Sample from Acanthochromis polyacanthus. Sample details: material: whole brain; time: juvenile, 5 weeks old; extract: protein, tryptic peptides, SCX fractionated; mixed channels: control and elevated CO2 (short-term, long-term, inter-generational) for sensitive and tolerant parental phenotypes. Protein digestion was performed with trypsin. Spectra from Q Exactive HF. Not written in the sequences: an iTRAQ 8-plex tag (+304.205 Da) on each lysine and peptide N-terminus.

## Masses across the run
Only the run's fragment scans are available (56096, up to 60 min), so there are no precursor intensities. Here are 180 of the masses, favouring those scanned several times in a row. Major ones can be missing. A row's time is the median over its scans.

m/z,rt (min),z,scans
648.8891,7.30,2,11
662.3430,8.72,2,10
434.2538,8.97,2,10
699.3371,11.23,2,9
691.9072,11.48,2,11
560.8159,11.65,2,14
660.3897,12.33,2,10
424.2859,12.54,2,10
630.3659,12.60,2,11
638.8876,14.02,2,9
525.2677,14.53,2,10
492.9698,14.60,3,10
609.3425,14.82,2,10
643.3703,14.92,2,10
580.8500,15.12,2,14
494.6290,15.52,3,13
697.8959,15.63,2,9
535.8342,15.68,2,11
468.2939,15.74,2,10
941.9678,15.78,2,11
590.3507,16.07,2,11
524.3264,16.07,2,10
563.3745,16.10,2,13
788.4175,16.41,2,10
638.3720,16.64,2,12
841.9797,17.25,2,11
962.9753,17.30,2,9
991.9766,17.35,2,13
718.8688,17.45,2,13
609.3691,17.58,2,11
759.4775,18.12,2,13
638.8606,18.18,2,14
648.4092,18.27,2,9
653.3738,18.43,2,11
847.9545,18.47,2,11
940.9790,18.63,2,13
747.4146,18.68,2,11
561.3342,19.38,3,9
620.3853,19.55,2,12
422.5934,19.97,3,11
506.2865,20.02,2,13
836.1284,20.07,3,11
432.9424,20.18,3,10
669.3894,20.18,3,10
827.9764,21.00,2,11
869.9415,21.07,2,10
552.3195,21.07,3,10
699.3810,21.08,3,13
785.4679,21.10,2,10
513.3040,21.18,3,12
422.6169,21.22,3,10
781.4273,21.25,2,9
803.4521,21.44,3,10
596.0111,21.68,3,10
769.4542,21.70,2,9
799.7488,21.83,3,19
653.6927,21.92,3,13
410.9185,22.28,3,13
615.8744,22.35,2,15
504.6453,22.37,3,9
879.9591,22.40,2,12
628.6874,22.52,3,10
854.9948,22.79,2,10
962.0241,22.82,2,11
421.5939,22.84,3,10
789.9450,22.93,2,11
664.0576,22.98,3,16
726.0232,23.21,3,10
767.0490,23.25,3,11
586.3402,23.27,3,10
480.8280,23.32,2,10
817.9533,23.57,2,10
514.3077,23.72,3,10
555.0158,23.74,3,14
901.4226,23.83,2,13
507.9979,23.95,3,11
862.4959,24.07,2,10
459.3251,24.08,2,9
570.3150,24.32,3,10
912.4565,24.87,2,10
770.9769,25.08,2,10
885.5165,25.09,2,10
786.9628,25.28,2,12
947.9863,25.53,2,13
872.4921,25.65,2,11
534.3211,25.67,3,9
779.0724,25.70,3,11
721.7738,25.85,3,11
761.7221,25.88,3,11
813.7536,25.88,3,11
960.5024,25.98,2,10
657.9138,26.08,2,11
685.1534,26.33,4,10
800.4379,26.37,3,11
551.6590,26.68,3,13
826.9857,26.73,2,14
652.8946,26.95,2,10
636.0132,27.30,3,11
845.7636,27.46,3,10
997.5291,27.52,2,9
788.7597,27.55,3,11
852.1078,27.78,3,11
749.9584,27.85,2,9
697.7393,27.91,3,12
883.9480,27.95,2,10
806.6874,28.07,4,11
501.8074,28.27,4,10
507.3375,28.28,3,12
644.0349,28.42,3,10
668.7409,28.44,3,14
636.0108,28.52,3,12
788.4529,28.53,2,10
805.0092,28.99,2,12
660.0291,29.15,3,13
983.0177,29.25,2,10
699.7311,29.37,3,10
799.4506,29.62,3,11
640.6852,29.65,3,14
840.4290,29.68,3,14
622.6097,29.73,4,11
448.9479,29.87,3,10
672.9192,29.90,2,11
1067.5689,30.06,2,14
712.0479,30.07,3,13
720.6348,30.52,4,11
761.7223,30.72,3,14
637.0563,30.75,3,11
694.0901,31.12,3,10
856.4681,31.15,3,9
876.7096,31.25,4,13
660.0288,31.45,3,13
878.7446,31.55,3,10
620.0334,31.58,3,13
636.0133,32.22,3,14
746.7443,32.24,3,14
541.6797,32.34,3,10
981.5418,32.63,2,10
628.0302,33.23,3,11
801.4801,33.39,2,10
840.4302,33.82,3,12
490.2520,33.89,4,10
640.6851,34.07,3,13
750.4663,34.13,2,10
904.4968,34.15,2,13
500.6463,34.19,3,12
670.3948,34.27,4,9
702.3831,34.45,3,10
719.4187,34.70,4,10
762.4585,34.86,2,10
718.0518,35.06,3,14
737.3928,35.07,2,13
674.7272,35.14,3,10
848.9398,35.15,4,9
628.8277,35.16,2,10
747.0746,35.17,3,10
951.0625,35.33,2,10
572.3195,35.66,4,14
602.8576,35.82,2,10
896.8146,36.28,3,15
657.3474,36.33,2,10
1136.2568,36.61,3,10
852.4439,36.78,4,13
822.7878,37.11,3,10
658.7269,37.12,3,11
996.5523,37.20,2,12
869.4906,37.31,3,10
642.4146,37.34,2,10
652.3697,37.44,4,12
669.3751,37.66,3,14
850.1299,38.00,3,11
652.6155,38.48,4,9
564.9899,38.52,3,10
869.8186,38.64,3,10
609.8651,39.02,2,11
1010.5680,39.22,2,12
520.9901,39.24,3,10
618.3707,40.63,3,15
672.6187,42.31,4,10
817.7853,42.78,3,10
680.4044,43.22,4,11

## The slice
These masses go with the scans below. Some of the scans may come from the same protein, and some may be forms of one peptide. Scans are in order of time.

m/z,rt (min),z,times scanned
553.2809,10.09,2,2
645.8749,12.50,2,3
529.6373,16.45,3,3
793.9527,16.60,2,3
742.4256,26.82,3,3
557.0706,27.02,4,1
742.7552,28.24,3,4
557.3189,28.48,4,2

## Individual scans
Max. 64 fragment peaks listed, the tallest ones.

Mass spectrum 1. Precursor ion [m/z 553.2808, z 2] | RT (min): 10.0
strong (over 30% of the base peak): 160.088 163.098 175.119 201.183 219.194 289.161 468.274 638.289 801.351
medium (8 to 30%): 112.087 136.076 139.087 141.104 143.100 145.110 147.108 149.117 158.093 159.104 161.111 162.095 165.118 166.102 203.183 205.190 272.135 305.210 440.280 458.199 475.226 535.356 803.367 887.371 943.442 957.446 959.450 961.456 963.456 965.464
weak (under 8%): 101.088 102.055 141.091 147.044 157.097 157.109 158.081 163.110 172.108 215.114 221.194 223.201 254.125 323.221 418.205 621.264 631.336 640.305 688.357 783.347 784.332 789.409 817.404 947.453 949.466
Leading candidate: YYGEGGR (0.99)
Ion assignments: imm(E) at 102.055 | imm(R-NH3) at 112.087 | imm(Y) at 136.076 | y1-H2O at 157.109 | y1-NH3 at 158.093 | y1 at 175.119 | y2-NH3 at 215.114 | y3-NH3 at 272.135 | y3 at 289.161 | whole tag at 305.210 | y4 at 418.205 | a1 at 440.280 | y5-NH3 at 458.199 | b1 at 468.274 | y5 at 475.226 | y6-NH3 at 621.264 | b2 at 631.336 | y6 at 638.289 | b3 at 688.357 | a4 at 789.409 | b4 at 817.404

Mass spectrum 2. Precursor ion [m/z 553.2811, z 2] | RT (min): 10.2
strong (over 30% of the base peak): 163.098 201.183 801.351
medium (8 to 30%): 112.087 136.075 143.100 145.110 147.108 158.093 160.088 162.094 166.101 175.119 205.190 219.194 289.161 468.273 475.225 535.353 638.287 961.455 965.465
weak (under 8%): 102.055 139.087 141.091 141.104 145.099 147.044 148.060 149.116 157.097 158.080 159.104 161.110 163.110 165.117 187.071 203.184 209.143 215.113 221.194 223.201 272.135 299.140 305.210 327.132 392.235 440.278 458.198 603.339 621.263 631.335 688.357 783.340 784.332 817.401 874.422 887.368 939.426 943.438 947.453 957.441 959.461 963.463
Same precursor as scan 1 and at about the same time. Shared peaks include that scan's b1, b2, b3, b4, y1, y3, y5 and y6.
Leading candidate: YYGEGGR (0.99)
Ion assignments: imm(E) at 102.055 | imm(R-NH3) at 112.087 | imm(Y) at 136.075 | y1-NH3 at 158.093 | y1 at 175.119 | y2-NH3 at 215.113 | y3-NH3 at 272.135 | y3 at 289.161 | whole tag at 305.210 | a1 at 440.278 | y5-NH3 at 458.198 | b1 at 468.273 | y5 at 475.225 | a2 at 603.339 | y6-NH3 at 621.263 | b2 at 631.335 | y6 at 638.287 | b3 at 688.357 | b4 at 817.401 | b5 at 874.422

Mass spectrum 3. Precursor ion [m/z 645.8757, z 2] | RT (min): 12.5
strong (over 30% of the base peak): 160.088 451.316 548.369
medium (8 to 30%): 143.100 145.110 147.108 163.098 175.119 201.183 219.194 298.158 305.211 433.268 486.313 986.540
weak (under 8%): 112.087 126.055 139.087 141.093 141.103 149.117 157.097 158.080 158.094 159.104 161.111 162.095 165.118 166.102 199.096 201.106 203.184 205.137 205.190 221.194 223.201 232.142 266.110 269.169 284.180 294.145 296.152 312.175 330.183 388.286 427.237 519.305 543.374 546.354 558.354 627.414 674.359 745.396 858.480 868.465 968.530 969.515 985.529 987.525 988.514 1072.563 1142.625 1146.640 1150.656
Leading candidate: QLANQTVGR (0.90)
Ion assignments: imm(R-NH3) at 112.087 | y1-NH3 at 158.094 | y1 at 175.119 | y2 at 232.142 | whole tag at 305.211 | b1 at 433.268 | b2 at 546.354 | y6 at 674.359 | y7 at 745.396 | y8 at 858.480

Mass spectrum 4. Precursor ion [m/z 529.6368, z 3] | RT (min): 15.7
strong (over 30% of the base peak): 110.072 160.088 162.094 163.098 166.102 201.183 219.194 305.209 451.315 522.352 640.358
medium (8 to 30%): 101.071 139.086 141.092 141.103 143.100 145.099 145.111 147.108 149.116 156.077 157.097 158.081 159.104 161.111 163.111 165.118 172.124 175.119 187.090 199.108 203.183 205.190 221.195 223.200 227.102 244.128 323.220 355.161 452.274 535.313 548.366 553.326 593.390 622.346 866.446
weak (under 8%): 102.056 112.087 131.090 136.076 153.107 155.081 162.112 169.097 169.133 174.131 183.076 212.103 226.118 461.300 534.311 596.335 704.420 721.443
Leading candidate: FTSPEQAAK (0.99)
Ion assignments: imm(Q) at 101.071 | imm(E) at 102.056 | whole tag at 305.209 | internal PEQ at 355.161 | y1 at 451.315 | b1 at 452.274 | y2 at 522.352 | b2-H2O at 535.313 | b2 at 553.326 | y3 at 593.390 | b3-H2O at 622.346 | b3 at 640.358 | y4-NH3 at 704.420 | y4 at 721.443 | b5 at 866.446

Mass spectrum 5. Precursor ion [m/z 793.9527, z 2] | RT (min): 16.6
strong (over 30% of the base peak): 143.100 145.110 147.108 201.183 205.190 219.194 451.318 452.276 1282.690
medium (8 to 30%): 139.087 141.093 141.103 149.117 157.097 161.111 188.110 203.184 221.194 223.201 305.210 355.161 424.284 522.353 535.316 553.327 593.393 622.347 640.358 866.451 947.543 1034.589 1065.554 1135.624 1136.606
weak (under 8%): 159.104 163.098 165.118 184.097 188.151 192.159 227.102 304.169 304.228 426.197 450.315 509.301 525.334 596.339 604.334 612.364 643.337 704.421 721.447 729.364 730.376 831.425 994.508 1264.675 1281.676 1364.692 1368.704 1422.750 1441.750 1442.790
Same neutral mass as scan 4, in a different charge state. Shared peaks include scan 4's b1, b2, b3, b5, y1, y2, y3 and y4.
Leading candidate: FTSPEQAAK (0.99)
Ion assignments: whole tag at 305.210 | internal PEQ at 355.161 | a1 at 424.284 | internal PEQA at 426.197 | y1 at 451.318 | b1 at 452.276 | y2 at 522.353 | a2 at 525.334 | b2-H2O at 535.316 | b2 at 553.327 | y3 at 593.393 | a3 at 612.364 | b3-H2O at 622.347 | b3 at 640.358 | y4-NH3 at 704.421 | y4 at 721.447 | b5 at 866.451 | y6 at 947.543 | b6 at 994.508 | y7 at 1034.589 | b7 at 1065.554 | y8 at 1135.624 | b8 at 1136.606

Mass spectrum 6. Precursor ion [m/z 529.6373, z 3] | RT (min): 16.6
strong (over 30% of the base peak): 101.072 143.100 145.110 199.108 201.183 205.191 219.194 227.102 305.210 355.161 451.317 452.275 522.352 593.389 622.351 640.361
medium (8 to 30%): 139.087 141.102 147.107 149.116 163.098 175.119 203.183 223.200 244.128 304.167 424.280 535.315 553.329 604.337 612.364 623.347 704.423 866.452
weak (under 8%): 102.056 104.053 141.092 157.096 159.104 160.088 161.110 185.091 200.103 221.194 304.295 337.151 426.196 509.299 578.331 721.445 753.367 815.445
Same neutral mass as scan 5, in a different charge state and at about the same time. The peaks in common include that scan's b1, b2, b3, b5, y1, y2, y3 and y4.
Leading candidate: FTSPEQAAK (0.99)
Ion assignments: imm(Q) at 101.072 | imm(E) at 102.056 | whole tag at 305.210 | internal PEQ-H2O at 337.151 | internal PEQ at 355.161 | a1 at 424.280 | internal PEQA at 426.196 | y1 at 451.317 | b1 at 452.275 | y2 at 522.352 | b2-H2O at 535.315 | b2 at 553.329 | y3 at 593.389 | a3 at 612.364 | b3-H2O at 622.351 | b3 at 640.361 | y4-NH3 at 704.423 | y4 at 721.445 | b5 at 866.452

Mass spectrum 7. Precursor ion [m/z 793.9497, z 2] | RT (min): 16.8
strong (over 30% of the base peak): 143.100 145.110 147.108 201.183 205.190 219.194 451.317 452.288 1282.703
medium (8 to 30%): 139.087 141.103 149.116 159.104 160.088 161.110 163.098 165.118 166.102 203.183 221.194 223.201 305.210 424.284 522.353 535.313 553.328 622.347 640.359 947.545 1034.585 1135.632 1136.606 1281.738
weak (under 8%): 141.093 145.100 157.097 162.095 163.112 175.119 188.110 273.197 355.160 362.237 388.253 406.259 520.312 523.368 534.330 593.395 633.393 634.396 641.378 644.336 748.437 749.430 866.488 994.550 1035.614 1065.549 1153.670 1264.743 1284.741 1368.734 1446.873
Same neutral mass as scan 4, at another charge. Recurring here: scan 4's b2, b3, y1, y2 and y3.
Leading candidate: FTSPEQAAK (0.99)
Ion assignments: whole tag at 305.210 | internal PEQ at 355.160 | a1 at 424.284 | y1 at 451.317 | b1 at 452.288 | y2 at 522.353 | b2-H2O at 535.313 | b2 at 553.328 | y3 at 593.395 | b3-H2O at 622.347 | b3 at 640.359 | y6 at 947.545 | y7 at 1034.585 | b7 at 1065.549 | y8 at 1135.632 | b8 at 1136.606

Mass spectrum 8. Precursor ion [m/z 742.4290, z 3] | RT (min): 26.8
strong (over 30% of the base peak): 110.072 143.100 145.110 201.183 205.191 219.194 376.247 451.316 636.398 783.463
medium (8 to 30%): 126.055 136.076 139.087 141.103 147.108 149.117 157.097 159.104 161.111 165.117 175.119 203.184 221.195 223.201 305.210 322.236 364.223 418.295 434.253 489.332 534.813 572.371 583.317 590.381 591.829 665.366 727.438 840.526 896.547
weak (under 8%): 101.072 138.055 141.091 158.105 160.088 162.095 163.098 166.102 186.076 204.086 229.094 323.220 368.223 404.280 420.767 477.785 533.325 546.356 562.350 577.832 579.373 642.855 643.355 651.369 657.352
Leading candidate: AITHLNNNFLFGQK (0.99)
Ion assignments: imm(Q) at 101.072 | imm(H) at 110.072 | whole tag at 305.210 | b4++ at 364.223 | b1 at 376.247 | b5++ at 420.767 | y1 at 451.316 | b6++ at 477.785 | b2 at 489.332 | b7++ at 534.813 | y2-NH3 at 562.350 | b3-H2O at 572.371 | y2 at 579.373 | b8-NH3++ at 583.317 | b3 at 590.381 | b8++ at 591.829 | y3 at 636.398 | b9++ at 665.366 | b4 at 727.438 | y4 at 783.463 | b5 at 840.526 | y5 at 896.547

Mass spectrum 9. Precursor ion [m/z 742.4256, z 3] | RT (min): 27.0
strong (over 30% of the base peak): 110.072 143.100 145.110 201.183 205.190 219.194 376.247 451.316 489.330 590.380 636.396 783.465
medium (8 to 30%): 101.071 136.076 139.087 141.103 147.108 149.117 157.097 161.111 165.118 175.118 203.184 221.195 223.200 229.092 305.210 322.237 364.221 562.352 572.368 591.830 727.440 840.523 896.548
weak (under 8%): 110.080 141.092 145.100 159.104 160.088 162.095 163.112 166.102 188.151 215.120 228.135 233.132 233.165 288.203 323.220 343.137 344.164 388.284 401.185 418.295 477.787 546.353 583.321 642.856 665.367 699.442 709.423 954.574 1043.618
Same precursor as scan 8 and at about the same time. Shared peaks include that scan's b5, b6++, b8++, b9++, y1, y3, y4 and y5.
Leading candidate: AITHLNNNFLFGQK (0.99)
Ion assignments: imm(Q) at 101.071 | imm(H) at 110.072 | internal LN at 228.135 | internal NN at 229.092 | whole tag at 305.210 | internal NNN at 343.137 | b4++ at 364.221 | b1 at 376.247 | y1 at 451.316 | b6++ at 477.787 | b2 at 489.330 | y2-NH3 at 562.352 | b3-H2O at 572.368 | b8-NH3++ at 583.321 | b3 at 590.380 | b8++ at 591.830 | y3 at 636.396 | b9++ at 665.367 | a4 at 699.442 | b4-H2O at 709.423 | b4 at 727.440 | y4 at 783.465 | b5 at 840.523 | y5 at 896.548 | b6 at 954.574 | y6 at 1043.618

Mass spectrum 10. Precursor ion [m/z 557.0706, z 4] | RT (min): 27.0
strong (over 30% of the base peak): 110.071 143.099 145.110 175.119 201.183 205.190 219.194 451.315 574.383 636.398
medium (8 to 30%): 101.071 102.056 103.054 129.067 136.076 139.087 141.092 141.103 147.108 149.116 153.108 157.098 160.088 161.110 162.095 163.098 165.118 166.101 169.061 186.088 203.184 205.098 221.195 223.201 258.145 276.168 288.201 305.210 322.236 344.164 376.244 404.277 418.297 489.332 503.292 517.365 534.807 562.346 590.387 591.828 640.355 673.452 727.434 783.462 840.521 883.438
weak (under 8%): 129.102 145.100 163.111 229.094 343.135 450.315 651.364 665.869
The same neutral mass as scan 9, at another charge and at about the same time. Shared peaks include scan 9's b2, b3, b4, b5, b8++, y1, y3 and y4.
Leading candidate: AITHLNNNFLFGQK (0.99)
Ion assignments: imm(Q) at 101.071 | imm(H) at 110.071 | whole tag at 305.210 | internal NNN at 343.135 | b1 at 376.244 | y1 at 451.315 | b2 at 489.332 | b7++ at 534.807 | y2-NH3 at 562.346 | b3 at 590.387 | b8++ at 591.828 | y3 at 636.398 | b4 at 727.434 | y4 at 783.462 | b5 at 840.521

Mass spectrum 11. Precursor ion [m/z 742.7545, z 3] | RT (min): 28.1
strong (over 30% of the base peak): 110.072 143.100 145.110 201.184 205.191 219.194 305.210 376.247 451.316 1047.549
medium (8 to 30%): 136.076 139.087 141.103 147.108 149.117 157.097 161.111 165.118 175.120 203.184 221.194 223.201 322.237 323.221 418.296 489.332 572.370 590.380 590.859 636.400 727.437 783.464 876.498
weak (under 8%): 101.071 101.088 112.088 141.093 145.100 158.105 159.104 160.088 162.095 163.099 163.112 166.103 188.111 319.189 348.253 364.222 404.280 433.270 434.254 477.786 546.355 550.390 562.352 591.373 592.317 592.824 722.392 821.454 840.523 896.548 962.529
Leading candidate: AITHLNN[+0.9840]NFLFGQK (0.50); else AITHLNNN[+0.9840]FLFGQK (0.45)
Ion assignments for the first candidate: imm(Q) at 101.071 | imm(H) at 110.072 | whole tag at 305.210 | a1 at 348.253 | b4++ at 364.222 | b1 at 376.247 | y1 at 451.316 | b6++ at 477.786 | b2 at 489.332 | y2-NH3 at 562.352 | b3-H2O at 572.370 | b3 at 590.380 | b8++ at 592.317 | b8++ isotope at 592.824 | y3 at 636.400 | b10++ at 722.392 | b4 at 727.437 | y4 at 783.464 | b5 at 840.523 | y5 at 896.548

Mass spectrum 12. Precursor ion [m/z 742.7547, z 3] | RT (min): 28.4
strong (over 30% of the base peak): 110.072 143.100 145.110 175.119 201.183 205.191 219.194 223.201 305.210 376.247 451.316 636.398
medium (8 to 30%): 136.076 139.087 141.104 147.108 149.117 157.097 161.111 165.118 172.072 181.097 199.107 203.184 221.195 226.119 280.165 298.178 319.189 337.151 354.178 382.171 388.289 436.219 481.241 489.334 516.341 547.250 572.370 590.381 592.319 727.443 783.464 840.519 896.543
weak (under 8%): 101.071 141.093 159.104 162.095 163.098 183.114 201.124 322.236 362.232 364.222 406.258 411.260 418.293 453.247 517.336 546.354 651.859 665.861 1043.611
Leading candidate: AITHLN[+0.9840]NNFLFGQK (0.35); else AITHLNN[+0.9840]NFLFGQK (0.30); else AITHLNNN[+0.9840]FLFGQK (0.30)
Ion assignments for the first candidate: imm(Q) at 101.071 | imm(H) at 110.072 | whole tag at 305.210 | b4++ at 364.222 | b1 at 376.247 | y1 at 451.316 | b2 at 489.334 | b3-H2O at 572.370 | b3 at 590.381 | b8++ at 592.319 | y3 at 636.398 | b9++ at 665.861 | b4 at 727.443 | y4 at 783.464 | b5 at 840.519 | y5 at 896.543 | y6 at 1043.611

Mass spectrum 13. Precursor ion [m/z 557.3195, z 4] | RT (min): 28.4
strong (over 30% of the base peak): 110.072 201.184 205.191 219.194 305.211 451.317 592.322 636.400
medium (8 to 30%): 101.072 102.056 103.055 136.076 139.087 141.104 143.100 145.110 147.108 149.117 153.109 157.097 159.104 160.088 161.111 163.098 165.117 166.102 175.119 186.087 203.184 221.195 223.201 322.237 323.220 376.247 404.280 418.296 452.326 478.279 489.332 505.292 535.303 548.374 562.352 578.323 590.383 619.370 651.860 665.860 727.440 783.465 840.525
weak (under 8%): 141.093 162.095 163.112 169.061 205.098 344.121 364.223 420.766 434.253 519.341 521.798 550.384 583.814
Relative to scan 8, the neutral mass is about 0.98 Da heavier. Recurring here: scan 8's b3, b4, b4++, b5, b5++, y1, y3 and y4. Shifted by that mass, divided by the ion's charge: that scan's b6++ to 478.279, b7++ to 535.303, b8++ to 592.322, b9++ to 665.860.
Leading candidate: AITHLN[+0.9840]NNFLFGQK (0.85); else AITHLNN[+0.9840]NFLFGQK (0.10)
Ion assignments for the first candidate: imm(Q) at 101.072 | imm(H) at 110.072 | whole tag at 305.211 | internal N[+0.9840]NN at 344.121 | b4++ at 364.223 | b1 at 376.247 | b5++ at 420.766 | y1 at 451.317 | b6++ at 478.279 | b2 at 489.332 | b7++ at 535.303 | y2-NH3 at 562.352 | b8-NH3++ at 583.814 | b3 at 590.383 | b8++ at 592.322 | y3-NH3 at 619.370 | y3 at 636.400 | b9++ at 665.860 | b4 at 727.440 | y4 at 783.465 | b5 at 840.525

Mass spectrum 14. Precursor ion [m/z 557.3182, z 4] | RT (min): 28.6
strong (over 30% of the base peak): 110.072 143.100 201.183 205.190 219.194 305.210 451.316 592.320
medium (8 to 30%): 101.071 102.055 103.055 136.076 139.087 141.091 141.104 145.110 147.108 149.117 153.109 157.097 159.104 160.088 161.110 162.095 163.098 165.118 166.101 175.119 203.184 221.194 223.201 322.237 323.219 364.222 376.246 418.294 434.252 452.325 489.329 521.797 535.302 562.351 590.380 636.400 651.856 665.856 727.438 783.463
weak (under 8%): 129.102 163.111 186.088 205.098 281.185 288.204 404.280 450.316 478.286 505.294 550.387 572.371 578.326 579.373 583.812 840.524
The same precursor as scan 13 and at about the same time. The peaks in common include scan 13's b5, b6++, b7++, b8++, b9++, y1, y3 and y4.
Leading candidate: AITHLN[+0.9840]NNFLFGQK (0.60); else AITHLNN[+0.9840]NFLFGQK (0.30); else AITHLNNN[+0.9840]FLFGQK (0.10)
Ion assignments for the first candidate: imm(Q) at 101.071 | imm(H) at 110.072 | whole tag at 305.210 | b4++ at 364.222 | b1 at 376.246 | y1 at 451.316 | b6++ at 478.286 | b2 at 489.329 | b7++ at 535.302 | y2-NH3 at 562.351 | b3-H2O at 572.371 | y2 at 579.373 | b8-NH3++ at 583.812 | b3 at 590.380 | b8++ at 592.320 | y3 at 636.400 | b9++ at 665.856 | b4 at 727.438 | y4 at 783.463 | b5 at 840.524

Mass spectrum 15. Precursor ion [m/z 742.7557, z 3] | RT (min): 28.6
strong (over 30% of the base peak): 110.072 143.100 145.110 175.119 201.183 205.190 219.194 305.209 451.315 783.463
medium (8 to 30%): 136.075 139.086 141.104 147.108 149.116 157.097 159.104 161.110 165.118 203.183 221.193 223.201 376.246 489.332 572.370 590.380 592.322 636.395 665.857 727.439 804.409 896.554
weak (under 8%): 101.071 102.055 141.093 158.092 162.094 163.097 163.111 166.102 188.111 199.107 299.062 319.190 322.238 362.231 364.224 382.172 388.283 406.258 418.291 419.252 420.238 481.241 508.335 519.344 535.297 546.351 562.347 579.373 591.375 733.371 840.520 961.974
The same neutral mass as scan 13, in a different charge state and at about the same time. A modification may sit on another residue here, which would move the fragments between the two sites. Recurring here: that scan's b4++, b5, b7++, b8++, b9++, y1, y3 and y4.
Leading candidate: AITHLNN[+0.9840]NFLFGQK (0.50); else AITHLN[+0.9840]NNFLFGQK (0.40)
Ion assignments for the first candidate: imm(Q) at 101.071 | imm(H) at 110.072 | whole tag at 305.209 | b4++ at 364.224 | b1 at 376.246 | y1 at 451.315 | b2 at 489.332 | b7++ at 535.297 | y2-NH3 at 562.347 | b3-H2O at 572.370 | y2 at 579.373 | b3 at 590.380 | b8++ at 592.322 | y3 at 636.395 | b9++ at 665.857 | b4 at 727.439 | y4 at 783.463 | b5 at 840.520 | y5 at 896.554

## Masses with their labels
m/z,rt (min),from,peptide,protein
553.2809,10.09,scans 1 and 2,YYGEGGR,HNRNPL
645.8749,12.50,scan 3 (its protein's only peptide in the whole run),QLANQTVGR,Rho GTPase-activating protein 17 (A0A3Q1EX30) (rests on one peptide)
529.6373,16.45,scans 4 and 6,FTSPEQAAK,HNRNPL
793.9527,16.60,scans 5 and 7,FTSPEQAAK,HNRNPL
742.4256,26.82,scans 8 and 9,AITHLNNNFLFGQK,HNRNPL
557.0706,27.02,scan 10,AITHLNNNFLFGQK,HNRNPL
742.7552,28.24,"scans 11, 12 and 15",AITHLNN[+0.9840]NFLFGQK (site uncertain),HNRNPL
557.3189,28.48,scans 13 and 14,AITHLN[+0.9840]NNFLFGQK (site uncertain),HNRNPL

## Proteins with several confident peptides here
- Scans 1, 2, 4, 5, 6, 7, 8, 9, 10, 11, 12, 13, 14 and 15: 3 peptides of Heterogeneous nuclear ribonucleoprotein L (HNRNPL, A0A3Q1FTT9). These scans cover residues 8-14, 337-350 and 387-395 of its 491 residues.